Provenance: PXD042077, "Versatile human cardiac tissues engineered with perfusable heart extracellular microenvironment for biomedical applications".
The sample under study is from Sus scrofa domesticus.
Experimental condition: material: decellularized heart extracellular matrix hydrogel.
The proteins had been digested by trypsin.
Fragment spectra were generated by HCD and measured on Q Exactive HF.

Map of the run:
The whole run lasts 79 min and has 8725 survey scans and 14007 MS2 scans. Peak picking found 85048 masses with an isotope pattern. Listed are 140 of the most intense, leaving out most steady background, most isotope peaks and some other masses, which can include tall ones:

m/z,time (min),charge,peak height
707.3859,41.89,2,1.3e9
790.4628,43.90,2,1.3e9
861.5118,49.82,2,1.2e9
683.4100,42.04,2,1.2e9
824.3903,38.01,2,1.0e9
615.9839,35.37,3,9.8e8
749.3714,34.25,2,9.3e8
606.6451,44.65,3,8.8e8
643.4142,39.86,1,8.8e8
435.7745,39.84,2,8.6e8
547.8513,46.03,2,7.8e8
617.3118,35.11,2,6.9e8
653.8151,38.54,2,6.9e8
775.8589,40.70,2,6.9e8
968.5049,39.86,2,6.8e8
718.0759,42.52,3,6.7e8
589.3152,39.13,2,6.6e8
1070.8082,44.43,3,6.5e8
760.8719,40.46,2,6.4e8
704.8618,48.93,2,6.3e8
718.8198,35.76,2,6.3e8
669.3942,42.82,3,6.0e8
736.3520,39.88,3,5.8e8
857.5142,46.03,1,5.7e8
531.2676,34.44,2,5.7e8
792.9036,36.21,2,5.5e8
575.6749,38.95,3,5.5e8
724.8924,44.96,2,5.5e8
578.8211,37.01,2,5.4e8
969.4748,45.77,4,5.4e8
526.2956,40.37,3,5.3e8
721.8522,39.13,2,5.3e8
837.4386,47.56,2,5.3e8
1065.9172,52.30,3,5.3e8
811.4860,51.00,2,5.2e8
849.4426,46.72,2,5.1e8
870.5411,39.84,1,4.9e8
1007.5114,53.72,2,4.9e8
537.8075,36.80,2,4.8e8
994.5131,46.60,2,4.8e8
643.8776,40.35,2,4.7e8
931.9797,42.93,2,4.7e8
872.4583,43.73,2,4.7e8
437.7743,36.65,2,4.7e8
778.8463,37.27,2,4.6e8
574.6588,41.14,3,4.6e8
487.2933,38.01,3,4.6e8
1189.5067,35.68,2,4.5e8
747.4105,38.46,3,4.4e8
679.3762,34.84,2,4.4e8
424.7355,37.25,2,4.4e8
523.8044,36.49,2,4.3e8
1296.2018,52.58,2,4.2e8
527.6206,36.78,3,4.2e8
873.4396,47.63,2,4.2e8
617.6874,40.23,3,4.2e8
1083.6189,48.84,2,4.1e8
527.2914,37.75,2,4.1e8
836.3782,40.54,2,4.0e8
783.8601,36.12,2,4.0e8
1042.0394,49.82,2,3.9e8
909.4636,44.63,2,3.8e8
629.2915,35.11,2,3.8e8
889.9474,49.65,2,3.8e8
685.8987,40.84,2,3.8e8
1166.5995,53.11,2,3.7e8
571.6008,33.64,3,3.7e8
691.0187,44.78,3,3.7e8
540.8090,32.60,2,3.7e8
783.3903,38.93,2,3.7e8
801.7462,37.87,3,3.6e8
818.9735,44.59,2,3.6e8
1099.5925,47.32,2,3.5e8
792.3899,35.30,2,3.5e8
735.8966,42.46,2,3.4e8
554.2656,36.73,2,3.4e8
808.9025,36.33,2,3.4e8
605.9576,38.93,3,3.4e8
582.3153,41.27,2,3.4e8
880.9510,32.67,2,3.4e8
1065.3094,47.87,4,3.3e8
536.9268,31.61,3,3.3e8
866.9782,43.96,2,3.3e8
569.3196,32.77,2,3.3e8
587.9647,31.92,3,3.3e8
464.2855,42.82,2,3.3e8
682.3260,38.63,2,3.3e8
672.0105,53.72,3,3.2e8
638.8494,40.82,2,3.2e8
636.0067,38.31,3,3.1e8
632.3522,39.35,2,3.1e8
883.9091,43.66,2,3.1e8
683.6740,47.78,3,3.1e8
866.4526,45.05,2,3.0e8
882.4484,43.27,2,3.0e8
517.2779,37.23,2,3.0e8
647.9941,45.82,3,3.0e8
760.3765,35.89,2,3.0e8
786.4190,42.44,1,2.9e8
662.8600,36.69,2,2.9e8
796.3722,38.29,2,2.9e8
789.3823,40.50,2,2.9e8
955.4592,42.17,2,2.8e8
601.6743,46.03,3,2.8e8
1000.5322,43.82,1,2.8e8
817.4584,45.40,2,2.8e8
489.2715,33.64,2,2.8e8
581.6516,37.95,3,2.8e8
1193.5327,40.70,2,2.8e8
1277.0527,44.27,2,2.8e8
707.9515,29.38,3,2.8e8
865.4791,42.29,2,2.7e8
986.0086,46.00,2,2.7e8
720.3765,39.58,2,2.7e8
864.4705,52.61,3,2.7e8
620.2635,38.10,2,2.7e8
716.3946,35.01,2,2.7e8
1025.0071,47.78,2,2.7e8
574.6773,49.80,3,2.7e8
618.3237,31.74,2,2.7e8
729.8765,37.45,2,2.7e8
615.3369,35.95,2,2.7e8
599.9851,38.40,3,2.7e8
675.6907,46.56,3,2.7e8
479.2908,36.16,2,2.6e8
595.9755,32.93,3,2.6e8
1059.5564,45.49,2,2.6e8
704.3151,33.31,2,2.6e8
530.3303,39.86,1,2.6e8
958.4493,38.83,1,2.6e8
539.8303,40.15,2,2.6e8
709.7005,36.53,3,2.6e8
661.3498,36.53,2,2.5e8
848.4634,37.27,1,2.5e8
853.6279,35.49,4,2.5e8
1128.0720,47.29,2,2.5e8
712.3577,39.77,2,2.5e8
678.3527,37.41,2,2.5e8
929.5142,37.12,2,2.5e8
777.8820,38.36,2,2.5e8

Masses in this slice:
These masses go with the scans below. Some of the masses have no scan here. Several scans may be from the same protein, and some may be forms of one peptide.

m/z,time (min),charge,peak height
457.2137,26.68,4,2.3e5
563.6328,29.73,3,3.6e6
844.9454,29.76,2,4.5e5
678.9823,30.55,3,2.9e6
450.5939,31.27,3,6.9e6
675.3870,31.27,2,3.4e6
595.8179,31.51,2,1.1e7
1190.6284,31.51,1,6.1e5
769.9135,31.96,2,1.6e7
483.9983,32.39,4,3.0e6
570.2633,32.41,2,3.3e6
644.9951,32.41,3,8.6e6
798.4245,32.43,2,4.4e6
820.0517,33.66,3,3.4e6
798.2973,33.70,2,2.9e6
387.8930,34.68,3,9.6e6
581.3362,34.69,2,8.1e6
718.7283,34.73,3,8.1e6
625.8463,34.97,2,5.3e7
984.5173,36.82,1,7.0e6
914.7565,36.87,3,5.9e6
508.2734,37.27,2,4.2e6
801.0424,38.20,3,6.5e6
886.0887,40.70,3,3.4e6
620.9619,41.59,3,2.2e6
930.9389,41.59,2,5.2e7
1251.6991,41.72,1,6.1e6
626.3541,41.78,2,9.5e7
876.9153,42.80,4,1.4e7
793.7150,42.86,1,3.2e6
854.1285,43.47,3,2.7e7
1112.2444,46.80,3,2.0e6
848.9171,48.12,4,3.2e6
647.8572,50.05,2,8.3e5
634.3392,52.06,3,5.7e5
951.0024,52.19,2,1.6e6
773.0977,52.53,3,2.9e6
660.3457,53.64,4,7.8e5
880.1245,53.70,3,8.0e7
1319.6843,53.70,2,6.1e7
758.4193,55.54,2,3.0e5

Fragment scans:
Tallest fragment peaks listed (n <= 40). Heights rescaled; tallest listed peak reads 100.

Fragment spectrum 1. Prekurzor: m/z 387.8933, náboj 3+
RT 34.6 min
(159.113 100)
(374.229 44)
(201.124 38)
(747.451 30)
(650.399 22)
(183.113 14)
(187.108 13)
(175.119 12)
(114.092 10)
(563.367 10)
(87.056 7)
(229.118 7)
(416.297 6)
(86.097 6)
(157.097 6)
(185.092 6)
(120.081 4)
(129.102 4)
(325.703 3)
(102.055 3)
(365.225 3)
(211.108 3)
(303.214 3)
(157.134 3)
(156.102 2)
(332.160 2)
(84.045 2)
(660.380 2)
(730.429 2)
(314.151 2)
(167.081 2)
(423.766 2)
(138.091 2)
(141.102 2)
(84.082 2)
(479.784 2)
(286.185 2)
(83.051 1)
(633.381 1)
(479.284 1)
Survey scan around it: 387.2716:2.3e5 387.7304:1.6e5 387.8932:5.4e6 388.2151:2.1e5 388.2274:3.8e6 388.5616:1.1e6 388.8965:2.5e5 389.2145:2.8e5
Peak annotations: [(175.119, "y1 +R"), (303.214, "y2 +K"), (416.297, "y3 +L"), (563.367, "y4 +F"), (650.399, "y5 +S"), (325.703, "y5^2"), (747.451, "y6 +P"), (374.229, "y6^2"), (423.766, "y7^2 +V"), (187.108, "b2 +SV"), (286.185, "y2-17"), (730.429, "y6-17"), (365.225, "y6-18^2"), (479.284, "y8-18^2"), (159.113, "a2"), (157.097, "internal PS-28"), (167.081, "internal PS-18"), (185.092, "internal PS"), (201.124, "internal VE-28"), (211.108, "internal VE-18"), (229.118, "internal VE"), (314.151, "internal PSF-18"), (332.160, "internal PSF"), (84.045, "imm. E-18"), (84.082, "imm. K-17"), (86.097, "imm. L/I"), (102.055, "imm. E"), (120.081, "imm. F"), (479.784, "y8-18^2 13C")]
Interpretation: SVEVPSFLKR
Confidence: 99%
Source protein: Sorbin and SH3 domain containing 2 (A0A8D1EKN5)

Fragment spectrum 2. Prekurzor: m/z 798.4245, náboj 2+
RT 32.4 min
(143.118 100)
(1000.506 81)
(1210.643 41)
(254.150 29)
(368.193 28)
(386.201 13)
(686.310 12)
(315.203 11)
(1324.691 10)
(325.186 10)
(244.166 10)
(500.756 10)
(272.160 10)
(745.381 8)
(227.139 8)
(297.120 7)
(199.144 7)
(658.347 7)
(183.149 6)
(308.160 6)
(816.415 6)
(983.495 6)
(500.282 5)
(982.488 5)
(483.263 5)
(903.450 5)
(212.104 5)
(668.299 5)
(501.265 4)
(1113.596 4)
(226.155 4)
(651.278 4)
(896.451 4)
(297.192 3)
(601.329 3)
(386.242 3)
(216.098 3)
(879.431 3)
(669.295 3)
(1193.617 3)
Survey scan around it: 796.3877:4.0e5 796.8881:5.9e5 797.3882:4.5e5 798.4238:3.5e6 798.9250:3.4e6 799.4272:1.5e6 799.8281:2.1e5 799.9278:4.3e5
Peak annotations: [(315.203, "y3 +PAK"), (386.242, "y4 +A"), (500.282, "y5 +N"), (601.329, "y6 +T"), (658.347, "y7 +G"), (745.381, "y8 +S"), (816.415, "y9 +A"), (903.450, "y10 +S"), (1000.506, "y11 +P"), (500.756, "y11^2"), (1113.596, "y12 +L"), (1210.643, "y13 +P"), (1324.691, "y14 +N"), (272.160, "b2 +[+57.0215]-IT"), (386.201, "b3 +N"), (483.263, "b4 +P"), (297.192, "y3-18"), (982.488, "y11-18"), (983.495, "y11-17"), (1193.617, "y13-17"), (254.150, "b2-18"), (368.193, "b3-18"), (143.118, "a1"), (244.166, "a2"), (212.104, "internal NP"), (216.098, "internal TN"), (325.186, "internal NPL")]
Interpretation: [+57.0215]-ITNPLPSASGTNAPAK
Confidence: 70%
Runners-up: [+57.0215]-ITNPLPSASGTNAAPK 5%; anything else 25%
Two adjacent residues could be the other way round.
Source protein: Sorbin and SH3 domain containing 2 (A0A8D1EKN5), if the peptide is right

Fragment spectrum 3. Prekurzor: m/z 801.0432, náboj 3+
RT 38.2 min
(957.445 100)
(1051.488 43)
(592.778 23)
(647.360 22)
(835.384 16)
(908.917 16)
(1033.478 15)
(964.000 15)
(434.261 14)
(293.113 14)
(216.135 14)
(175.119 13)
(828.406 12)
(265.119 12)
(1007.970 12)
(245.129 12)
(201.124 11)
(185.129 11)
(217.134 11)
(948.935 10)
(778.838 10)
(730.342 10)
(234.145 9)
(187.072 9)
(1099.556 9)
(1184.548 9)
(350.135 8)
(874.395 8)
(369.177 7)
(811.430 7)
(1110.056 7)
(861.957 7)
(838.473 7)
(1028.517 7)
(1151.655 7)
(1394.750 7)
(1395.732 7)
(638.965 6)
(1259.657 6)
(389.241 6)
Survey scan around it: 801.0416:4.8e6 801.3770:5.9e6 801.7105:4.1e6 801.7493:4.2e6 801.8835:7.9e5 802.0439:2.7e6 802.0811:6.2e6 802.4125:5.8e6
Peak annotations: [(175.119, "y1 +R"), (647.360, "y5"), (1184.548, "y9"), (592.778, "y9^2"), (778.838, "y12^2 +QED"), (835.384, "y13^2 +L"), (908.917, "y14^2 +F"), (957.445, "y15^2 +P"), (1007.970, "y16^2 +T"), (1051.488, "y17^2 +S"), (187.072, "b2 +AD"), (948.935, "y15-17^2"), (369.177, "b4-18"), (201.124, "internal IS"), (217.134, "internal PF-28"), (245.129, "internal PF"), (730.342, "internal PFLQED")]
Interpretation: ADISTPFLQEDYMQDSQTRR
Confidence: 99%
Source protein: Sorbin and SH3 domain containing 2 (A0A8D1EKN5)

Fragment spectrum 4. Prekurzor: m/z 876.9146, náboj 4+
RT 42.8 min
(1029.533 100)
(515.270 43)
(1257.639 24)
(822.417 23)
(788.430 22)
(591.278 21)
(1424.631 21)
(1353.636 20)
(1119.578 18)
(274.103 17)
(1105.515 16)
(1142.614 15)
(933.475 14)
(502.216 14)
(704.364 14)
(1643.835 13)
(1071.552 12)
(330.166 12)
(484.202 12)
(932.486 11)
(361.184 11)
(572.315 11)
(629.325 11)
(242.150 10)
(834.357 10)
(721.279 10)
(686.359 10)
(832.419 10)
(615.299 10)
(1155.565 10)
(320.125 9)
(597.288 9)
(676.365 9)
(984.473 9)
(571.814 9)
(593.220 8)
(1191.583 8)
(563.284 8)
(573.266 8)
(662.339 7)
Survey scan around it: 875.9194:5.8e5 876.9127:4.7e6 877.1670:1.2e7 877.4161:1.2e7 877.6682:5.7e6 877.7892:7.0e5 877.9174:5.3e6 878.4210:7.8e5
Peak annotations: none made
Interpretation: unknown

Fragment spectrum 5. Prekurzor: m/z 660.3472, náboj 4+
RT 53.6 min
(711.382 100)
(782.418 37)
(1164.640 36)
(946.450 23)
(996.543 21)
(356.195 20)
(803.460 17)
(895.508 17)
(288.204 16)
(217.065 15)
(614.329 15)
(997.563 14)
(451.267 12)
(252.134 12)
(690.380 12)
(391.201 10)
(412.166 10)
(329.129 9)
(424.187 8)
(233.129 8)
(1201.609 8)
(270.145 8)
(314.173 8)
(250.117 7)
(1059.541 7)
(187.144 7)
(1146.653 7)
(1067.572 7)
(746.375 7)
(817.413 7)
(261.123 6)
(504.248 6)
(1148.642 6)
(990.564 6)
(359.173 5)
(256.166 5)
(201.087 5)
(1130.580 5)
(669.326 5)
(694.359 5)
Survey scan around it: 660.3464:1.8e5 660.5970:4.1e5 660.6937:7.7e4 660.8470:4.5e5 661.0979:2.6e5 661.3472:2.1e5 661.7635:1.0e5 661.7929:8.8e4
Peak annotations: [(288.204, "y2 +LR"), (451.267, "y3 +Y"), (614.329, "y4 +Y"), (711.382, "y5 +P"), (356.195, "y5^2"), (782.418, "y6 +A"), (895.508, "y7 +L"), (996.543, "y8 +T"), (1067.572, "y9 +A"), (1164.640, "y10 +P"), (504.248, "b5"), (746.375, "b7 +LE"), (817.413, "b8 +A"), (946.450, "b9 +E"), (1059.541, "b10 +L"), (1130.580, "b11 +A"), (1201.609, "b12 +A"), (694.359, "y5-17"), (1146.653, "y10-18"), (201.087, "internal EA"), (233.129, "internal PY-28"), (252.134, "internal PAT-18"), (256.166, "internal LAA"), (261.123, "internal PY"), (270.145, "internal PAT"), (314.173, "internal LEA"), (329.129, "internal C[+57.0215]PA"), (424.187, "internal PYY")]
Interpretation: FGEGLLEAELAALC[+57.0215]PATLAPYYLR
Confidence: 99%
Source protein: Heat shock protein beta-6 (HSPB6, A0A4X1TIY7)

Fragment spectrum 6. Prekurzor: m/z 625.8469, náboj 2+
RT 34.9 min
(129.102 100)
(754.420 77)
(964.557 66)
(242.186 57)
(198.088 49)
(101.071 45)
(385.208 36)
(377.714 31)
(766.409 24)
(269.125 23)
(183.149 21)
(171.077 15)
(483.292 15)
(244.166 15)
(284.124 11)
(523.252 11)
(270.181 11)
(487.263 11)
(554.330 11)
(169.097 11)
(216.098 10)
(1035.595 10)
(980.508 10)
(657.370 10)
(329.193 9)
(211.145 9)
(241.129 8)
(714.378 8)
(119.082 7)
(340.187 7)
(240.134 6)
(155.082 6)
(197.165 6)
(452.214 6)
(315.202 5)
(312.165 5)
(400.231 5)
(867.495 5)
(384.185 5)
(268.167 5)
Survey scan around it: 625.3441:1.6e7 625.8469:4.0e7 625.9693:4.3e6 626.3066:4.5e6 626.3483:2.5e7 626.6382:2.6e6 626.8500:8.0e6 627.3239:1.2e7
Peak annotations: [(329.193, "y3 +PGR"), (400.231, "y4 +A"), (487.263, "y5 +S"), (657.370, "y7 +GL"), (754.420, "y8 +P"), (377.714, "y8^2"), (964.557, "y10 +PL"), (1035.595, "y11 +A"), (216.098, "b2 +[+57.0215]-AS"), (384.185, "b4 +AP"), (312.165, "y3-17"), (198.088, "b2-18"), (269.125, "b3-18"), (101.071, "a1"), (155.082, "internal PG"), (169.097, "internal AP"), (183.149, "internal PL-28"), (211.145, "internal PL"), (268.167, "internal LPG")]
Interpretation: [+57.0215]-ASAPLPGLSAPGR
Confidence: 70%
Runners-up: anything else 30%
Source protein: Heat shock protein beta-6 (HSPB6, A0A4X1TIY7), if the peptide is right

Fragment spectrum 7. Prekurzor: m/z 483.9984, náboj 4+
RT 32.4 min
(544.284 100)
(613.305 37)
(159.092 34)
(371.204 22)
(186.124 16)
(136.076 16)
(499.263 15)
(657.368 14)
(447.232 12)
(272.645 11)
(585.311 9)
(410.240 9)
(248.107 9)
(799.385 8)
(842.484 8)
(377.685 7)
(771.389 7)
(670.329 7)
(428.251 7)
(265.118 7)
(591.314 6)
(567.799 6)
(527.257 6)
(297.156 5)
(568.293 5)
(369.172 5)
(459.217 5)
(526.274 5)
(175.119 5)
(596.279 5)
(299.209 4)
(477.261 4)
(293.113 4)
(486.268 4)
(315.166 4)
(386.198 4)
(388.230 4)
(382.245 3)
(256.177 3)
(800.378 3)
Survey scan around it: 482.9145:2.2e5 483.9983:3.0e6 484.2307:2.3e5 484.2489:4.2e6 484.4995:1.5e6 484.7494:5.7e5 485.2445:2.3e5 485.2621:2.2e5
Peak annotations: [(175.119, "y1 +R"), (447.232, "y4 +GTN"), (544.284, "y5 +P"), (272.645, "y5^2"), (657.368, "y6 +I"), (842.484, "y8 +GK"), (486.268, "y9^2 +E"), (567.799, "y10^2 +Y"), (256.177, "b2 +RV"), (371.204, "b3 +D"), (499.263, "b4 +Q"), (613.305, "b5 +N"), (799.385, "b6 +W"), (526.274, "y5-18"), (527.257, "y5-17"), (477.261, "y9-18^2"), (596.279, "b5-17"), (585.311, "a5"), (771.389, "a6"), (186.124, "internal GK"), (265.118, "internal YE-28"), (293.113, "internal YE"), (297.156, "internal EGK-18"), (299.209, "internal GKI"), (315.166, "internal EGK"), (428.251, "internal EGKI"), (136.076, "imm. Y"), (159.092, "imm. W")]
Interpretation: RVDQNWYEGKIPGTNR
Confidence: 99%
Source protein: Sorbin and SH3 domain containing 2 (A0A8D1EKN5)

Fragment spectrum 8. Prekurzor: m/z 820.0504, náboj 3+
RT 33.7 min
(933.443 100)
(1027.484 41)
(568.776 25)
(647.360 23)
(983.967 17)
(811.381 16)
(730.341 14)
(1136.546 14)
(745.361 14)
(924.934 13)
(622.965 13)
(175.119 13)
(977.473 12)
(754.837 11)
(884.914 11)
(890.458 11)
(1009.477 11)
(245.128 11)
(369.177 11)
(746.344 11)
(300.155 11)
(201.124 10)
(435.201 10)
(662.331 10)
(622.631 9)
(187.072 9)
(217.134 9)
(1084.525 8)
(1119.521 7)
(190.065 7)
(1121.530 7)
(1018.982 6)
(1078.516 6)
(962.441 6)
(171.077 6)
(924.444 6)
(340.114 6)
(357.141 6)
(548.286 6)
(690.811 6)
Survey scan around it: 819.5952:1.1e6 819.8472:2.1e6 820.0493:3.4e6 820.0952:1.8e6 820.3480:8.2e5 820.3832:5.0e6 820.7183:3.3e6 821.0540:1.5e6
Peak annotations: [(175.119, "y1 +R"), (647.360, "y5"), (890.458, "y7 +QD"), (1078.516, "y8 +M[+57.0215]"), (1136.546, "y18^2"), (187.072, "b2 +AD"), (300.155, "b3 +I"), (745.361, "y6-17"), (1027.484, "y16-18^2"), (369.177, "b4-18"), (1084.525, "b10-18"), (730.341, "internal PFLQED")]
Interpretation: ADISTPFLQEDYM[+57.0215]QDSQTRR
Confidence: 20%
Runners-up: ADISTPFLQE[+57.0215]DYMQDSQTRR 10%; ADISTPFLQED[+57.0215]YMQDSQTRR 5%; anything else 65%
The peaks do not settle the modification site.
Source protein: Sorbin and SH3 domain containing 2 (A0A8D1EKN5), if the peptide is right

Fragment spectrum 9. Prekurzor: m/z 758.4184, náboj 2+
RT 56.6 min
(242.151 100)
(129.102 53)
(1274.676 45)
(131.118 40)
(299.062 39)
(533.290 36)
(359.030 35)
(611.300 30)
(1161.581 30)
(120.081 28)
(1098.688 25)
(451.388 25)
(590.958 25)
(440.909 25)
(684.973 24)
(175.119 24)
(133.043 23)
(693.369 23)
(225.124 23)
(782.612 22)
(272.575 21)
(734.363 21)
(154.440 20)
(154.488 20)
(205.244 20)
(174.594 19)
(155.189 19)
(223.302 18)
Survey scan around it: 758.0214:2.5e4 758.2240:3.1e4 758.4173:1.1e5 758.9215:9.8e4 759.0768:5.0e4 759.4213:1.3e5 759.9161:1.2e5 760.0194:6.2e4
Peak annotations: none made
Interpretation: no peptide assigned

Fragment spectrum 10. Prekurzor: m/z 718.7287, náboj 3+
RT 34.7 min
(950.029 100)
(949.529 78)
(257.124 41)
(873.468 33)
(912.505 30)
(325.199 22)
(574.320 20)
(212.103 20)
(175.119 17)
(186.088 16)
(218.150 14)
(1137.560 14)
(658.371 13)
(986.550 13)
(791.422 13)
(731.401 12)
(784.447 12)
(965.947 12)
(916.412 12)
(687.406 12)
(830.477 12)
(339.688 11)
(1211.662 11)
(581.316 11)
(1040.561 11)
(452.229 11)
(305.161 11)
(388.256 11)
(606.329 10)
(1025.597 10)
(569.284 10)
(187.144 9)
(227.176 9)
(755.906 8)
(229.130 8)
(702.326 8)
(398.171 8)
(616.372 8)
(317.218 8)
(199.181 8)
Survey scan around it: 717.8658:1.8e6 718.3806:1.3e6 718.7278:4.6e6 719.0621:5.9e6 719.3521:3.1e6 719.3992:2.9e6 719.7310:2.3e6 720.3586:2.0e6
Peak annotations: [(218.150, "y2 +AK"), (317.218, "y3 +V"), (388.256, "y4 +A"), (574.320, "y6 +GE"), (687.406, "y7 +I"), (873.468, "y9 +GE"), (986.550, "y10 +L"), (949.529, "y19^2"), (257.124, "b2 +[+57.0215]-AQ"), (581.316, "b5 +PAR"), (339.688, "b6^2 +P"), (1040.561, "b10"), (229.130, "a2"), (325.199, "internal PAR"), (950.029, "y19^2 13C")]
Interpretation: [+57.0215]-AQPARPPPPAQLGEIGEAVAK
Confidence: 70%
Runners-up: anything else 30%
Source protein: Sorbin and SH3 domain containing 2 (A0A8D1EKN5), if the peptide is right

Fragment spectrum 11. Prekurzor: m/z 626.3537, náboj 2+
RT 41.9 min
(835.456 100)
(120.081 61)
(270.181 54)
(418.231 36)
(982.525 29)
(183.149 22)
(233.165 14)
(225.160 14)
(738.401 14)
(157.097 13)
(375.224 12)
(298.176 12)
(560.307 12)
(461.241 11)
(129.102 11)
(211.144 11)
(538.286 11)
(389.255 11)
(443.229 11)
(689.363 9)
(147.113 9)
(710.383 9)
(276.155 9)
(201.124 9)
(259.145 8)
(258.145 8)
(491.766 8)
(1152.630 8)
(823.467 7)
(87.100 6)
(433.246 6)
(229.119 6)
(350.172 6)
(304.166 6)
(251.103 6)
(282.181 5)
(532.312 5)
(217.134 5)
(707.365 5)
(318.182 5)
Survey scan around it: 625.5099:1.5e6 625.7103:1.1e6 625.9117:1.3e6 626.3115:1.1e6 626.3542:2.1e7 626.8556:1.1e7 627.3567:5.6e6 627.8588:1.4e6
Peak annotations: [(147.113, "y1 +K"), (276.155, "y2 +E"), (375.224, "y3 +V"), (538.286, "y4 +Y"), (738.401, "y6 +IS"), (835.456, "y7 +P"), (418.231, "y7^2"), (982.525, "y8 +F"), (491.766, "y8^2"), (1152.630, "y10 +GI"), (157.097, "b2 +VG"), (270.181, "b3 +I"), (258.145, "y2-18"), (129.102, "a2"), (183.149, "internal PI-28"), (201.124, "internal IS"), (211.144, "internal PI"), (229.119, "internal VE"), (251.103, "internal SY"), (298.176, "internal PIS"), (318.182, "internal GIF"), (350.172, "internal SYV"), (461.241, "internal PISY"), (560.307, "internal PISYV"), (120.081, "imm. F")]
Interpretation: VGIFPISYVEK
Confidence: 99%
Source protein: Sorbin and SH3 domain containing 2 (A0A8D1EKN5)

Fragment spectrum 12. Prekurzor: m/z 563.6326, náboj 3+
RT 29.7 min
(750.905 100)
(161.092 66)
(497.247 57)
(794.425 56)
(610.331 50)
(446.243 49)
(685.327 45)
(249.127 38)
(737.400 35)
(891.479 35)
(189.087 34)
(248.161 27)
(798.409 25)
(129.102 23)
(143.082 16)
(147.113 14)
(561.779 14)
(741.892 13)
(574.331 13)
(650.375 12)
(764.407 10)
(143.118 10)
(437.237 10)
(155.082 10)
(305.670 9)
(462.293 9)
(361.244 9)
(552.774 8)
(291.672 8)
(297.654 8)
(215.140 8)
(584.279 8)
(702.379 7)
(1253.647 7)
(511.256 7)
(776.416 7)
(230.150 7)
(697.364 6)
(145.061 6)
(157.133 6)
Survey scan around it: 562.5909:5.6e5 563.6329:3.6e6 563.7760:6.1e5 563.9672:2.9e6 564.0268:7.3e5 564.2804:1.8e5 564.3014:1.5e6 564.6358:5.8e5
Peak annotations: [(147.113, "y1 +K"), (248.161, "y2 +T"), (361.244, "y3 +L"), (462.293, "y4 +T"), (650.375, "y6 +ST"), (737.400, "y7 +S"), (794.425, "y8 +G"), (891.479, "y9 +P"), (446.243, "y9^2"), (702.379, "y14^2"), (750.905, "y15^2 +P"), (189.087, "b2 +TS"), (685.327, "b7"), (798.409, "b8 +L"), (129.102, "y1-18"), (230.150, "y2-18"), (776.416, "y8-18"), (437.237, "y9-18^2"), (741.892, "y15-18^2"), (511.256, "b11-18^2"), (161.092, "a2"), (145.061, "internal GS"), (155.082, "internal PG"), (215.140, "internal TL"), (497.247, "internal PGRAD"), (610.331, "internal PGRADL")]
Interpretation: TSPGRADLPGSSTTLTK
Confidence: 99%
Source protein: Sorbin and SH3 domain containing 2 (A0A8D1EKN5)

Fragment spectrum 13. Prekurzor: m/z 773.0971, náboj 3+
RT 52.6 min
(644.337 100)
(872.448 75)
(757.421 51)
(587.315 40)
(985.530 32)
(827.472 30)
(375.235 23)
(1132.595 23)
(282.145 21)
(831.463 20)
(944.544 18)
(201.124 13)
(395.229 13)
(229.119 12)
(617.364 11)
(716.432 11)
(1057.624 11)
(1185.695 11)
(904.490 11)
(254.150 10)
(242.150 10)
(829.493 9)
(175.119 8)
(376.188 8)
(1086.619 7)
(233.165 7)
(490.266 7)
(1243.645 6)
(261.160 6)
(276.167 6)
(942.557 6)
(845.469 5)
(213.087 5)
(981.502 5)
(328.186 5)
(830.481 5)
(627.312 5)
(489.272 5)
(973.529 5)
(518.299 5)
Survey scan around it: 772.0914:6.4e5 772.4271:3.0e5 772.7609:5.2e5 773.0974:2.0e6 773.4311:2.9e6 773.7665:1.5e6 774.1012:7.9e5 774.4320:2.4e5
Peak annotations: [(175.119, "y1 +R"), (276.167, "y2 +T"), (375.235, "y3 +V"), (490.266, "y4 +D"), (587.315, "y5 +P"), (644.337, "y6 +G"), (757.421, "y7 +I"), (872.448, "y8 +D"), (985.530, "y9 +L"), (1132.595, "y10 +F"), (617.364, "b5"), (716.432, "b6 +V"), (831.463, "b7 +D"), (944.544, "b8 +I"), (1057.624, "b9 +L"), (1185.695, "b10 +Q"), (627.312, "y6-17"), (201.124, "internal VT"), (213.087, "internal PD"), (229.119, "internal DI"), (233.165, "internal FL-28"), (242.150, "internal LQ"), (261.160, "internal FL"), (328.186, "internal LVD"), (376.188, "internal FLD"), (489.272, "internal EFLV"), (518.299, "internal KEFL")]
Interpretation: VKEFLVDILQFLDIGPDVTR
Confidence: 99%
Source protein: Matrilin-2 (MATN2, A0A287AXD3)

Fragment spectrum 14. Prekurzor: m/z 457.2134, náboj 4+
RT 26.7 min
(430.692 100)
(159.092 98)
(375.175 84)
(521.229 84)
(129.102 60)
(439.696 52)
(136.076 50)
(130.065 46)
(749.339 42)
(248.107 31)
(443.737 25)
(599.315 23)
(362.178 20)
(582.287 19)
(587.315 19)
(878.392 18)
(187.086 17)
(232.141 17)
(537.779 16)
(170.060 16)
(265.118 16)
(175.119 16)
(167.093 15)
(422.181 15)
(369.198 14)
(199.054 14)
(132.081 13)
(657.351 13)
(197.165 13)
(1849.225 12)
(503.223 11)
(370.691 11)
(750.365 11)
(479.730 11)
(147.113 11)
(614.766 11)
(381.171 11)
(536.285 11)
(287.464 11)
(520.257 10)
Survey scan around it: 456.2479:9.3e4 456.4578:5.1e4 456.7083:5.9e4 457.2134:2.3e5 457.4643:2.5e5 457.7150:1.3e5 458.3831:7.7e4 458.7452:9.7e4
Peak annotations: [(175.119, "y1 +R"), (232.141, "y2 +G"), (369.198, "y3 +H"), (749.339, "y6 +GEH[+57.0215]"), (375.175, "y6^2"), (878.392, "y7 +E"), (439.696, "y7^2"), (521.229, "y8^2 +Y"), (599.315, "b5"), (430.692, "y7-18^2"), (582.287, "b5-17"), (136.076, "imm. Y"), (159.092, "imm. W")]
Interpretation: KIDQNWYEGEH[+57.0215]HGR
Confidence: 65%
Runners-up: KIDQNWYEGE[+57.0215]HHGR 5%; anything else 30%
The peaks do not settle the modification site.
Source protein: Sorbin and SH3 domain containing 2 (A0A8D1EKN5), if the peptide is right

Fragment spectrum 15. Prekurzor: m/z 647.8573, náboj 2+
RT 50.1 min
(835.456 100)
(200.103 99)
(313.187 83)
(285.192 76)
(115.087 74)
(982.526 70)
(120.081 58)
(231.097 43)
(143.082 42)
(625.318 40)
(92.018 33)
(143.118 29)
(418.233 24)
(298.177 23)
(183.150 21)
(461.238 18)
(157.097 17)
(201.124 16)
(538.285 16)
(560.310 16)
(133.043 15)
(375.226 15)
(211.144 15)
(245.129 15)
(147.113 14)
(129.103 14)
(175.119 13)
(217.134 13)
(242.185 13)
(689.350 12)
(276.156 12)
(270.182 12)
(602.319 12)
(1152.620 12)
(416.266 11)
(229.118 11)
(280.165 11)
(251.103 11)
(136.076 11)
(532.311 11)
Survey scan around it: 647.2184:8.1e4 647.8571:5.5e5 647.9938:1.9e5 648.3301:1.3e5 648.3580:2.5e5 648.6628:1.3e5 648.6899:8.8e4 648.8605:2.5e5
Relative to scan 11, the neutral mass is about 43.01 Da heavier. Recurring here: that scan's y1, y2, y3, y4, y7, y7^2, y8 and y10. Moved by the same mass: that scan's b2 to 200.103, b3 to 313.187.
Peak annotations: [(147.113, "y1 +K"), (276.156, "y2 +E"), (375.226, "y3 +V"), (538.285, "y4 +Y"), (625.318, "y5 +S"), (835.456, "y7 +PI"), (418.233, "y7^2"), (982.526, "y8 +F"), (1152.620, "y10 +GI"), (143.082, "b1 +[+43.0058]-V"), (200.103, "b2 +G"), (313.187, "b3 +I"), (129.103, "y1-18"), (115.087, "a1"), (285.192, "a3"), (183.150, "internal PI-28"), (201.124, "internal IS"), (211.144, "internal PI"), (217.134, "internal FP-28"), (229.118, "internal VE"), (245.129, "internal FP"), (251.103, "internal SY"), (280.165, "internal PIS-18"), (298.177, "internal PIS"), (461.238, "internal PISY"), (560.310, "internal PISYV"), (689.350, "internal PISYVE"), (120.081, "imm. F"), (136.076, "imm. Y")]
Interpretation: [+43.0058]-VGIFPISYVEK
Confidence: 90%
Source protein: Sorbin and SH3 domain containing 2 (A0A8D1EKN5)

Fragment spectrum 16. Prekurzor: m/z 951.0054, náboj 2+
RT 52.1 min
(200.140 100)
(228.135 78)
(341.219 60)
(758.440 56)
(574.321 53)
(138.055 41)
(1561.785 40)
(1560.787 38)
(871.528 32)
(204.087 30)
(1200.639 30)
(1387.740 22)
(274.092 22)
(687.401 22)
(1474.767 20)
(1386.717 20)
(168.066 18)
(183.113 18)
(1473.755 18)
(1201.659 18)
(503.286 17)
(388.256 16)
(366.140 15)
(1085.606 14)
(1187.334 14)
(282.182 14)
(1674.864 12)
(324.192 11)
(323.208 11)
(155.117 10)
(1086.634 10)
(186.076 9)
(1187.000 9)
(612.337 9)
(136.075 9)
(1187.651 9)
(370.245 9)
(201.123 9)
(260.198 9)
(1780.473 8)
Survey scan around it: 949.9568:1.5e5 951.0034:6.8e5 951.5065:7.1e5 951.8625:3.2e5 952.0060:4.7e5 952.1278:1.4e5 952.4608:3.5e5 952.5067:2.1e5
Peak annotations: [(260.198, "y2 +LK"), (388.256, "y3 +Q"), (503.286, "y4 +D"), (574.321, "y5 +A"), (687.401, "y6 +I"), (758.440, "y7 +A"), (871.528, "y8 +I"), (1085.606, "y10 +DV"), (1200.639, "y11 +D"), (1386.717, "y12 +W"), (1473.755, "y13 +S"), (1560.787, "y14 +S"), (228.135, "b2 +NL"), (341.219, "b3 +L"), (370.245, "y3-18"), (323.208, "b3-18"), (324.192, "b3-17"), (200.140, "a2"), (183.113, "internal LS-18"), (201.123, "internal LS"), (1474.767, "y13 13C"), (1561.785, "y14 13C")]
Interpretation: NLLSSWDDVIAIADQLK
Confidence: 99%
Source protein: Tubulin-specific chaperone E (TBCE, A0A4X1UID9)

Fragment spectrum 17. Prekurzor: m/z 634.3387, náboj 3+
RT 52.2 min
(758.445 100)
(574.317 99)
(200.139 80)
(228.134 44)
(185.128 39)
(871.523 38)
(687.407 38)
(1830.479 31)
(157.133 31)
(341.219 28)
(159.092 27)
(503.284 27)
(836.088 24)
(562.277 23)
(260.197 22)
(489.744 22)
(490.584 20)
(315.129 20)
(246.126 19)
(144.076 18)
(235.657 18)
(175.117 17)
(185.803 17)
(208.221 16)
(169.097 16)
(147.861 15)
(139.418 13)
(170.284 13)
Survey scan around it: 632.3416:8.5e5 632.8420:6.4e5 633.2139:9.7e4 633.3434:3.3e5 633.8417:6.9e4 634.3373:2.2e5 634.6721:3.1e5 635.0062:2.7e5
The same neutral mass as scan 16, at another charge and at about the same time. Shared peaks include scan 16's b2, b3, y2, y4, y5, y6, y7 and y8.
Peak annotations: [(260.197, "y2 +LK"), (503.284, "y4 +DQ"), (574.317, "y5 +A"), (687.407, "y6 +I"), (758.445, "y7 +A"), (871.523, "y8 +I"), (228.134, "b2 +NL"), (341.219, "b3 +L"), (200.139, "a2"), (157.133, "internal IA-28"), (185.128, "internal IA"), (315.129, "internal ADQ"), (159.092, "imm. W")]
Interpretation: NLLSSWDDVIAIADQLK
Confidence: 99%
Source protein: Tubulin-specific chaperone E (TBCE, A0A4X1UID9)

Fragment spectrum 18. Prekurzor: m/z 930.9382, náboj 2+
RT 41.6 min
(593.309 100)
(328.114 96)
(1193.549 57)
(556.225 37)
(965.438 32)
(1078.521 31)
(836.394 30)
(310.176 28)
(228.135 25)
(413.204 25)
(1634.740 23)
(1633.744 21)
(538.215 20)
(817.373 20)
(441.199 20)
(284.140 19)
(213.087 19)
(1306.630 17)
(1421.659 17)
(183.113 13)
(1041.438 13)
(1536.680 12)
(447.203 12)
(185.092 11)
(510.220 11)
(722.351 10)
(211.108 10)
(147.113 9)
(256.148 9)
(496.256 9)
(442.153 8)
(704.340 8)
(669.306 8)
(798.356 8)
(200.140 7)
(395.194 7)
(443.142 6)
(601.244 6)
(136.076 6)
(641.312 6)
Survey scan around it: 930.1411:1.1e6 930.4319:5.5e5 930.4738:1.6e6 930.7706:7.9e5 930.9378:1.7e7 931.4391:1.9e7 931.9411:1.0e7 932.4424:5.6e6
Peak annotations: [(147.113, "y1 +K"), (310.176, "y2 +Y"), (496.256, "y3 +W"), (593.309, "y4 +P"), (722.351, "y5 +E"), (836.394, "y6 +N"), (965.438, "y7 +E"), (1078.521, "y8 +L"), (1193.549, "y9 +D"), (1306.630, "y10 +I"), (1421.659, "y11 +D"), (1536.680, "y12 +D"), (1633.744, "y13 +P"), (817.373, "y13^2"), (228.135, "b2 +IN"), (704.340, "y5-18"), (211.108, "b2-17"), (538.215, "b5-17"), (200.140, "a2"), (185.092, "internal PD-28"), (213.087, "internal PD"), (284.140, "internal PW"), (328.114, "internal PDD"), (441.199, "internal PDDI"), (447.203, "internal PWY"), (556.225, "internal PDDID"), (669.306, "internal PDDIDL"), (136.076, "imm. Y"), (1634.740, "y13 13C")]
Interpretation: INPDDIDLENEPWYK
Confidence: 99%
Source protein: Sorbin and SH3 domain containing 2 (A0A8D1EKN5)

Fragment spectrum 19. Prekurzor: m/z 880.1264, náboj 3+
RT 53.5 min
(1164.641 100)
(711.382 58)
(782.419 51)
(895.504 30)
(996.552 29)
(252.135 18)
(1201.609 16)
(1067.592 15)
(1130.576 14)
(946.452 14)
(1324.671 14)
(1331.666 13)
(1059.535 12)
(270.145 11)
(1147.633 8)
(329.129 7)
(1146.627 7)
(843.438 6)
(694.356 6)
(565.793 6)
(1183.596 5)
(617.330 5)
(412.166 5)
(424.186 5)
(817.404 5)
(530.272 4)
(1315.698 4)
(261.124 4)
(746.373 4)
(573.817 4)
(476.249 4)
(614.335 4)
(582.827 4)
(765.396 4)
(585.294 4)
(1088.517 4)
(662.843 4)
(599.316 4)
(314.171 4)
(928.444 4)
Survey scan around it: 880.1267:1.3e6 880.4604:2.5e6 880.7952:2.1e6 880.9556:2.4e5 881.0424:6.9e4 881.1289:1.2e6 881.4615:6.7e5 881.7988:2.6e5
The same neutral mass as scan 5, at another charge and at about the same time. The peaks in common include scan 5's b12, y4, y5, y6, y7, y8, y9 and y10.
Peak annotations: [(614.335, "y4"), (711.382, "y5 +P"), (782.419, "y6 +A"), (895.504, "y7 +L"), (996.552, "y8 +T"), (1067.592, "y9 +A"), (1164.641, "y10 +P"), (582.827, "y10^2"), (1324.671, "y11 +C[+57.0215]"), (662.843, "y11^2"), (617.330, "b6"), (746.373, "b7 +E"), (817.404, "b8 +A"), (946.452, "b9 +E"), (1059.535, "b10 +L"), (1130.576, "b11 +A"), (1201.609, "b12 +A"), (694.356, "y5-17"), (765.396, "y6-17"), (1146.627, "y10-18"), (573.817, "y10-18^2"), (599.316, "b6-18"), (928.444, "b9-18"), (1183.596, "b12-18"), (252.135, "internal PAT-18"), (261.124, "internal PY"), (270.145, "internal PAT"), (314.171, "internal LEA"), (329.129, "internal C[+57.0215]PA"), (424.186, "internal PYY"), (1147.633, "y10-18 13C")]
Interpretation: FGEGLLEAELAALC[+57.0215]PATLAPYYLR
Confidence: 99%
Source protein: Heat shock protein beta-6 (HSPB6, A0A4X1TIY7)

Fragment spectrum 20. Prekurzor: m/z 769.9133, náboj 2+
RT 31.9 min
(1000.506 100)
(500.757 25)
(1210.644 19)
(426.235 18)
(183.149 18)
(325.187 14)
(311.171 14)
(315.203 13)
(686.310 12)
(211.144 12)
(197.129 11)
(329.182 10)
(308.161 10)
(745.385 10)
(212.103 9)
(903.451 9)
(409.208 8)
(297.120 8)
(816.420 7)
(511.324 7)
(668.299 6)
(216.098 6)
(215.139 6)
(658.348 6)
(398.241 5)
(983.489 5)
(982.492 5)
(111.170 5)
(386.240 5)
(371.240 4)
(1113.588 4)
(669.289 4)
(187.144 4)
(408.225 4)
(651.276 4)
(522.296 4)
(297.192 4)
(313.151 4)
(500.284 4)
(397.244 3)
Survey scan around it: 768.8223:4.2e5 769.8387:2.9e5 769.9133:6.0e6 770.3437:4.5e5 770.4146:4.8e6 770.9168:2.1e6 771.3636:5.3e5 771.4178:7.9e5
Peak annotations: [(315.203, "y3 +PAK"), (386.240, "y4 +A"), (500.284, "y5 +N"), (658.348, "y7 +GT"), (745.385, "y8 +S"), (816.420, "y9 +A"), (903.451, "y10 +S"), (1000.506, "y11 +P"), (500.757, "y11^2"), (1113.588, "y12 +L"), (1210.644, "y13 +P"), (215.139, "b2 +IT"), (329.182, "b3 +N"), (426.235, "b4 +P"), (297.192, "y3-18"), (982.492, "y11-18"), (197.129, "b2-18"), (311.171, "b3-18"), (408.225, "b4-18"), (409.208, "b4-17"), (522.296, "b5-17"), (187.144, "a2"), (398.241, "a4"), (183.149, "internal PL-28"), (211.144, "internal PL"), (212.103, "internal NP"), (216.098, "internal TN"), (313.151, "internal TNP"), (325.187, "internal NPL"), (983.489, "y11-18 13C")]
Interpretation: ITNPLPSASGTNAPAK
Confidence: 99%
Source protein: Sorbin and SH3 domain containing 2 (A0A8D1EKN5)

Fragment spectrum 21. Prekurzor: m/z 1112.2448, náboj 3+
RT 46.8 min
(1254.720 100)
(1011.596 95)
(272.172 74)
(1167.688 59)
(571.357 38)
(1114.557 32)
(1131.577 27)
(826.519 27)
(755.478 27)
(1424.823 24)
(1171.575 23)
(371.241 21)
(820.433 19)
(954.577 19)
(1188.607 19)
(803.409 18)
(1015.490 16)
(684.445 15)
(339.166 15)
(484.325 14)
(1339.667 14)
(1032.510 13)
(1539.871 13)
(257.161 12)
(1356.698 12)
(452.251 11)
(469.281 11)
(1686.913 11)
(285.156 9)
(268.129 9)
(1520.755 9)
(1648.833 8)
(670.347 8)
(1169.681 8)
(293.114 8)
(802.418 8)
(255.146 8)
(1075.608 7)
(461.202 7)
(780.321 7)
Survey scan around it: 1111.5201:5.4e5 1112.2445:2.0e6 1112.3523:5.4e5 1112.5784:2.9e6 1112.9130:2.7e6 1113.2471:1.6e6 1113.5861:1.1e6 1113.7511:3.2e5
Peak annotations: none made
Interpretation: none found

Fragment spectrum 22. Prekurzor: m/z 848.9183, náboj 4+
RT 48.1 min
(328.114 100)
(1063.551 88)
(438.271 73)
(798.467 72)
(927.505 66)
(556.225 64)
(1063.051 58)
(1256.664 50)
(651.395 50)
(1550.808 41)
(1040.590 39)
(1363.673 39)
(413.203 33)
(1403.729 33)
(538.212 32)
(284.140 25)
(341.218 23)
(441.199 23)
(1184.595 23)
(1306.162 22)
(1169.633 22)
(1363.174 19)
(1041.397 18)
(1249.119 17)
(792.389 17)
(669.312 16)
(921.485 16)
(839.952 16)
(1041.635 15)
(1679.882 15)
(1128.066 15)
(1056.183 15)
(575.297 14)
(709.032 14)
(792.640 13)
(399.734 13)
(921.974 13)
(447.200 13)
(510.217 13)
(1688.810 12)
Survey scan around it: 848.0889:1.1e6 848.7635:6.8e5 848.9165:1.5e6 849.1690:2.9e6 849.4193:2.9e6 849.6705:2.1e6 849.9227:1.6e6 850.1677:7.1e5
Peak annotations: [(341.218, "y3 +PPK"), (438.271, "y4 +P"), (651.395, "y6 +GR"), (798.467, "y7 +F"), (399.734, "y7^2"), (927.505, "y8 +E"), (1040.590, "y9 +L"), (1169.633, "y10 +E"), (1256.664, "y11 +S"), (1403.729, "y12 +F"), (1550.808, "y13 +F"), (839.952, "y14^2 +K"), (921.485, "y15^2 +Y"), (1063.051, "y17^2 +PW"), (709.032, "y17^3"), (1184.595, "y19^2 +NE"), (1249.119, "y20^2 +E"), (1363.174, "y22^2 +DL"), (538.212, "b5-17"), (284.140, "internal PW"), (328.114, "internal PDD"), (441.199, "internal PDDI"), (447.200, "internal PWY"), (556.225, "internal PDDID"), (575.297, "internal PWYK"), (669.312, "internal PDDIDL"), (1063.551, "y17^2 13C"), (1363.673, "y22^2 13C")]
Interpretation: INPDDIDLENEPWYKFFSELEFGRPPPK
Confidence: 99%
Source protein: Sorbin and SH3 domain containing 2 (A0A8D1EKN5)

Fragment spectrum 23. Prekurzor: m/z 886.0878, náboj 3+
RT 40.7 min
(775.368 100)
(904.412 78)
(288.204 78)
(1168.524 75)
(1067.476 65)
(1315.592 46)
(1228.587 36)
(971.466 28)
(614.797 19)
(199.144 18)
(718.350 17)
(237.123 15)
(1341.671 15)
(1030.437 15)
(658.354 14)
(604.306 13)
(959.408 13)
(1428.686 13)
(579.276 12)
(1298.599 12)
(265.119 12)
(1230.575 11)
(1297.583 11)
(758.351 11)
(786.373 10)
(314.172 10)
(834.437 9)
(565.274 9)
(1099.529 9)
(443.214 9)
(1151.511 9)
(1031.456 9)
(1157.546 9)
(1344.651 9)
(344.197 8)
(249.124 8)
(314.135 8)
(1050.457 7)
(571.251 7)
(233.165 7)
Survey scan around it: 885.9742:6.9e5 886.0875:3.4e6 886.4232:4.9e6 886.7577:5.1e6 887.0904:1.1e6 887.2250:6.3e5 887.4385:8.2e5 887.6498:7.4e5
Peak annotations: [(288.204, "y2 +IR"), (604.306, "y5 +SND"), (718.350, "y6 +N"), (775.368, "y7 +G"), (904.412, "y8 +E"), (1067.476, "y9 +Y"), (1168.524, "y10 +T"), (1315.592, "y11 +F"), (1428.686, "y12 +L"), (199.144, "b2 +VV"), (314.172, "b3 +D"), (443.214, "b4 +E"), (971.466, "b9"), (1157.546, "b10 +W"), (579.276, "b10^2"), (1228.587, "b11 +A"), (614.797, "b11^2"), (1341.671, "b12 +L"), (758.351, "y7-17"), (1050.457, "y9-17"), (1297.583, "y11-18"), (237.123, "internal TY-28"), (249.124, "internal FT"), (265.119, "internal TY"), (314.135, "internal PTD"), (571.251, "internal PTDWA")]
Interpretation: VVDEKSPTDWALFTYEGNSNDIR
Confidence: 99%
Source protein: Drebrin-like protein (A0A8D0QNV0)

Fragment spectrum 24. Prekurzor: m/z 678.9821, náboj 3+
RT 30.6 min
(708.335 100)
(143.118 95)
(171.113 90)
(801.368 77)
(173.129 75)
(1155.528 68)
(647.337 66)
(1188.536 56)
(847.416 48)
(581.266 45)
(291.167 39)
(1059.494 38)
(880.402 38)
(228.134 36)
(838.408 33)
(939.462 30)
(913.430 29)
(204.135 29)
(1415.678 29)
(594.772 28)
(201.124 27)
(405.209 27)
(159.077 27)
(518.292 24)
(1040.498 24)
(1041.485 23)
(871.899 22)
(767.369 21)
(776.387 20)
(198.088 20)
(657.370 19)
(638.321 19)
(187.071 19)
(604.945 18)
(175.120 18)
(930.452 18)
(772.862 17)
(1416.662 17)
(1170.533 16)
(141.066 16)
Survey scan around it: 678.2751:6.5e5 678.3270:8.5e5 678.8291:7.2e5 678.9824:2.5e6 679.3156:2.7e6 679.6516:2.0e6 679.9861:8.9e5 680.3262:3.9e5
Peak annotations: none made
Interpretation: unknown

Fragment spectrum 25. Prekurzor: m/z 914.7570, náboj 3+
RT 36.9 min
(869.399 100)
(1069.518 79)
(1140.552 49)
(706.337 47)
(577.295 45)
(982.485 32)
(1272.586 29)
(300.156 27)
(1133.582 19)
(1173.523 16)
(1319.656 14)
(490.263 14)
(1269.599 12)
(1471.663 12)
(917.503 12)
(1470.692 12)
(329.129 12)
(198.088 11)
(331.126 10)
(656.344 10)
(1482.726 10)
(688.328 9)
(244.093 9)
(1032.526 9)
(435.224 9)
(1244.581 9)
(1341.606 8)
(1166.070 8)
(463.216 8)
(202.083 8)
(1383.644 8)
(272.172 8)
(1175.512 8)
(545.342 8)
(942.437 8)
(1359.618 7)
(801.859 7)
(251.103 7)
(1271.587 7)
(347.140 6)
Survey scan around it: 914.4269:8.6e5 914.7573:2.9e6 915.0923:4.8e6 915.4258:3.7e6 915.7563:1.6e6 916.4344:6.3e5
Peak annotations: [(490.263, "y4"), (577.295, "y5 +S"), (706.337, "y6 +Q[+0.9840]"), (869.399, "y7 +Y"), (982.485, "y8 +L"), (1069.518, "y9 +S"), (1140.552, "y10 +A"), (1269.599, "y11 +E"), (1383.644, "y12 +N"), (300.156, "b3 +ALD"), (463.216, "b4 +Y"), (942.437, "b8"), (1173.523, "b11 +SSG"), (1272.586, "b12 +V"), (1359.618, "b13 +S"), (801.859, "b15^2 +NE"), (688.328, "y6-18"), (1341.606, "b13-18"), (435.224, "a4"), (202.083, "internal SN"), (244.093, "internal QD"), (331.126, "internal SNE")]
Interpretation: ALDYVQDHSSGVSNEASLYQ[+0.9840]SSIDR
Confidence: 99%
Source protein: Sorbin and SH3 domain containing 2 (A0A8D1EKN5)

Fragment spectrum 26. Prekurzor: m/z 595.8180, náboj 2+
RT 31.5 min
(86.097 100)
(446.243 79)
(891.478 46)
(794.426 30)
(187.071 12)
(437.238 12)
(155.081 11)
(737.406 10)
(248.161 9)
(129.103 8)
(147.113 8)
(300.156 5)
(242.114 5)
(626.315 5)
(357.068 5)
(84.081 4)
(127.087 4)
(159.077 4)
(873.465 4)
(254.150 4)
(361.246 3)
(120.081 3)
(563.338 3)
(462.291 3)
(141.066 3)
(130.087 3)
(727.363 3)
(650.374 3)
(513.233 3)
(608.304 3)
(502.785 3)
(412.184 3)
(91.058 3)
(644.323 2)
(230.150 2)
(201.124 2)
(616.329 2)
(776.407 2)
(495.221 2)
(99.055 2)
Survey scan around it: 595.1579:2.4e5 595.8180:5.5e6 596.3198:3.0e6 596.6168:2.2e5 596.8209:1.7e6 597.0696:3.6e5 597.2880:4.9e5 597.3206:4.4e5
Against scan 12, this peptide measures about 498.25 Da lighter. Recurring here: scan 12's y2, y3, y4, y6, y7, y8, y9 and y9^2. Moved by the same mass: scan 12's b7 to 187.071 (b2 here), b8 to 300.156 (b3 here).
Peak annotations: [(147.113, "y1 +K"), (248.161, "y2 +T"), (361.246, "y3 +L"), (462.291, "y4 +T"), (563.338, "y5 +T"), (650.374, "y6 +S"), (737.406, "y7 +S"), (794.426, "y8 +G"), (891.478, "y9 +P"), (446.243, "y9^2"), (502.785, "y10^2 +L"), (187.071, "b2 +AD"), (300.156, "b3 +L"), (129.103, "y1-18"), (130.087, "y1-17"), (230.150, "y2-18"), (873.465, "y9-18"), (437.238, "y9-18^2"), (159.077, "a2"), (127.087, "internal PG-28"), (155.081, "internal PG"), (242.114, "internal PGS"), (84.081, "imm. K-17"), (86.097, "imm. L/I")]
Interpretation: ADLPGSSTTLTK
Confidence: 99%
Source protein: Sorbin and SH3 domain containing 2 (A0A8D1EKN5)

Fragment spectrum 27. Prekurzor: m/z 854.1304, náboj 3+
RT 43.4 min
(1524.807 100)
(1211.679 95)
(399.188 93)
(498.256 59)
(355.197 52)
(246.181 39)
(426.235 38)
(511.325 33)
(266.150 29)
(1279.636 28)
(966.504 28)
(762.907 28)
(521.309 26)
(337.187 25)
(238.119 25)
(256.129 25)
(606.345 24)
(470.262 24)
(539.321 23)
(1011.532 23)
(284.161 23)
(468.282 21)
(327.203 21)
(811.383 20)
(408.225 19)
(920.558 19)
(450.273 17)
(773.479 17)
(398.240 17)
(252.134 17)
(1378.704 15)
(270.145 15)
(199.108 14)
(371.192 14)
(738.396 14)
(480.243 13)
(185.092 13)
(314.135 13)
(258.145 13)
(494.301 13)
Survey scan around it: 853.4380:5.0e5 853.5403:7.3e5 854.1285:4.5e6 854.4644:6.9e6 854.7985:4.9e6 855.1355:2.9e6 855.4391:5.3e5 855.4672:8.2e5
Peak annotations: [(246.181, "y2 +VK"), (773.479, "y7"), (1211.679, "y11"), (606.345, "y11^2"), (1524.807, "y14 +PTD"), (762.907, "y14^2"), (1011.532, "y19^2"), (256.129, "b3 +APS"), (355.197, "b4 +V"), (426.235, "b5 +A"), (539.321, "b6 +L"), (238.119, "b3-18"), (337.187, "b4-18"), (408.225, "b5-18"), (521.309, "b6-18"), (327.203, "a4"), (398.240, "a5"), (511.325, "a6"), (185.092, "internal PS"), (199.108, "internal PT"), (252.134, "internal PTA-18"), (258.145, "internal SVA"), (266.150, "internal PSV-18"), (270.145, "internal PTA"), (284.161, "internal PSV"), (314.135, "internal PTD"), (399.188, "internal PTAQ[+0.9840]"), (468.282, "internal PSVAL"), (498.256, "internal PTAQ[+0.9840]V")]
Interpretation: APSVALPTAQ[+0.9840]VPTDPGHFSVLLDVK
Confidence: 80%
Runners-up: anything else 20%
Source protein: Heat shock protein beta-6 (HSPB6, A0A4X1TIY7), if the peptide is right

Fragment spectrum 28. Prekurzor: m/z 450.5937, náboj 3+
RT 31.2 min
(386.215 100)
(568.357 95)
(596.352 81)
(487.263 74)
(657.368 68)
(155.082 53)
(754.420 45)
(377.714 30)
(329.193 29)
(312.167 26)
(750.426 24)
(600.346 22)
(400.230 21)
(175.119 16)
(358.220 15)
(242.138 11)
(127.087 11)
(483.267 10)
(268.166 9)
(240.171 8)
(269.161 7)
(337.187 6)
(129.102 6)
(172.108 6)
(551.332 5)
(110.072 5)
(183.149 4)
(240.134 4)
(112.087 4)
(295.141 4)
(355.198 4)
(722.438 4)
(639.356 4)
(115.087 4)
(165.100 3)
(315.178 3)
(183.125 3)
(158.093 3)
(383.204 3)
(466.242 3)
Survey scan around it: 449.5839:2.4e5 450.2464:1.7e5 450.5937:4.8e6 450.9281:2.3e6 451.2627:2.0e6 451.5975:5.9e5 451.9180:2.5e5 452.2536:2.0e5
Peak annotations: [(175.119, "y1 +R"), (329.193, "y3 +PG"), (165.100, "y3^2"), (400.230, "y4 +A"), (487.263, "y5 +S"), (600.346, "y6 +L"), (657.368, "y7 +G"), (754.420, "y8 +P"), (377.714, "y8^2"), (315.178, "b3 +RAS"), (158.093, "b3^2"), (386.215, "b4 +A"), (483.267, "b5 +P"), (242.138, "b5^2"), (596.352, "b6 +L"), (750.426, "b8 +PG"), (312.167, "y3-17"), (383.204, "y4-17"), (639.356, "y7-18"), (466.242, "b5-17"), (358.220, "a4"), (568.357, "a6"), (127.087, "internal PG-28"), (155.082, "internal PG"), (268.166, "internal LPG"), (355.198, "internal PGLS"), (112.087, "imm. R-17")]
Interpretation: RASAPLPGLSAPGR
Confidence: 99%
Source protein: Heat shock protein beta-6 (HSPB6, A0A4X1TIY7)

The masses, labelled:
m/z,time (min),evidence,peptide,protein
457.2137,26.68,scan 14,KIDQNWYEGEH[+57.0215]HGR (uncertain),"Sorbin and SH3 domain containing 2 (A0A8D1EKN5), if the peptide is right"
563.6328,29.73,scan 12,TSPGRADLPGSSTTLTK,Sorbin and SH3 domain containing 2 (A0A8D1EKN5)
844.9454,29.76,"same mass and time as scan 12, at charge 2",TSPGRADLPGSSTTLTK,Sorbin and SH3 domain containing 2 (A0A8D1EKN5)
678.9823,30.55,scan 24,unknown,-
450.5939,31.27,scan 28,RASAPLPGLSAPGR,HSPB6
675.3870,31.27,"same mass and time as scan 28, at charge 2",RASAPLPGLSAPGR,HSPB6
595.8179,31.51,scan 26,ADLPGSSTTLTK,Sorbin and SH3 domain containing 2 (A0A8D1EKN5)
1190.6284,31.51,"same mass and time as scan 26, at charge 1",ADLPGSSTTLTK,Sorbin and SH3 domain containing 2 (A0A8D1EKN5)
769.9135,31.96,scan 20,ITNPLPSASGTNAPAK,Sorbin and SH3 domain containing 2 (A0A8D1EKN5)
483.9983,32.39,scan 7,RVDQNWYEGKIPGTNR,Sorbin and SH3 domain containing 2 (A0A8D1EKN5)
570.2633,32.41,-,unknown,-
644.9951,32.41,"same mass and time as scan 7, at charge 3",RVDQNWYEGKIPGTNR,Sorbin and SH3 domain containing 2 (A0A8D1EKN5)
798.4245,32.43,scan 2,[+57.0215]-ITNPLPSASGTNAPAK (uncertain),"Sorbin and SH3 domain containing 2 (A0A8D1EKN5), if the peptide is right"
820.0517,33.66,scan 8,ADISTPFLQEDYM[+57.0215]QDSQTRR (only a guess),"Sorbin and SH3 domain containing 2 (A0A8D1EKN5), if the peptide is right"
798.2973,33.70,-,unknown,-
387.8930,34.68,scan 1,SVEVPSFLKR,Sorbin and SH3 domain containing 2 (A0A8D1EKN5)
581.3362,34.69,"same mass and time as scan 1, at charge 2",SVEVPSFLKR,Sorbin and SH3 domain containing 2 (A0A8D1EKN5)
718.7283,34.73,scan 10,[+57.0215]-AQPARPPPPAQLGEIGEAVAK (uncertain),"Sorbin and SH3 domain containing 2 (A0A8D1EKN5), if the peptide is right"
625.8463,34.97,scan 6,[+57.0215]-ASAPLPGLSAPGR (uncertain),"HSPB6, if the peptide is right"
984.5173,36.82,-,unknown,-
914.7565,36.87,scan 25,ALDYVQDHSSGVSNEASLYQ[+0.9840]SSIDR,Sorbin and SH3 domain containing 2 (A0A8D1EKN5)
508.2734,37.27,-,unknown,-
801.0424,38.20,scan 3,ADISTPFLQEDYMQDSQTRR,Sorbin and SH3 domain containing 2 (A0A8D1EKN5)
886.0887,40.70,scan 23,VVDEKSPTDWALFTYEGNSNDIR,Drebrin-like protein (A0A8D0QNV0)
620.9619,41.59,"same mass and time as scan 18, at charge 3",INPDDIDLENEPWYK,Sorbin and SH3 domain containing 2 (A0A8D1EKN5)
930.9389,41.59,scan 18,INPDDIDLENEPWYK,Sorbin and SH3 domain containing 2 (A0A8D1EKN5)
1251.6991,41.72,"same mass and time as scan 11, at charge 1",VGIFPISYVEK,Sorbin and SH3 domain containing 2 (A0A8D1EKN5)
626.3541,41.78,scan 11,VGIFPISYVEK,Sorbin and SH3 domain containing 2 (A0A8D1EKN5)
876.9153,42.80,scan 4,unknown,-
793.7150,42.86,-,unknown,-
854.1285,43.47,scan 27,APSVALPTAQ[+0.9840]VPTDPGHFSVLLDVK (uncertain),"HSPB6, if the peptide is right"
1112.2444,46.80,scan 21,unknown,-
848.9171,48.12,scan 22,INPDDIDLENEPWYKFFSELEFGRPPPK,Sorbin and SH3 domain containing 2 (A0A8D1EKN5)
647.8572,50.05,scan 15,[+43.0058]-VGIFPISYVEK,Sorbin and SH3 domain containing 2 (A0A8D1EKN5)
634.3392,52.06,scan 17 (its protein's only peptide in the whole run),NLLSSWDDVIAIADQLK,TBCE (rests on one peptide)
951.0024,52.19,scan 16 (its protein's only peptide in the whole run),NLLSSWDDVIAIADQLK,TBCE (rests on one peptide)
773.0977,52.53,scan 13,VKEFLVDILQFLDIGPDVTR,MATN2
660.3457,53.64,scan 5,FGEGLLEAELAALC[+57.0215]PATLAPYYLR,HSPB6
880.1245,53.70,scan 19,FGEGLLEAELAALC[+57.0215]PATLAPYYLR,HSPB6
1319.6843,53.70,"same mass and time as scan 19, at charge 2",FGEGLLEAELAALC[+57.0215]PATLAPYYLR,HSPB6
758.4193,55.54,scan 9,unknown,-

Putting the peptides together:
- Scans 1, 3, 7, 11, 12, 15, 18, 20, 22, 25 and 26: 10 peptides of Sorbin and SH3 domain containing 2 (A0A8D1EKN5). These scans cover residues 152-187, 213-222, 589-616, 618-642, 681-697, 1303-1313 and 1364-1379 of its 1432 residues. Scans 2, 8, 10 and 14 may belong here too.
- Scans 5, 19 and 28: 2 peptides of Heat shock protein beta-6 (HSPB6, A0A4X1TIY7). These scans cover residues 14-27 and 33-56 of its 163 residues. Scans 6 and 27 may belong here too.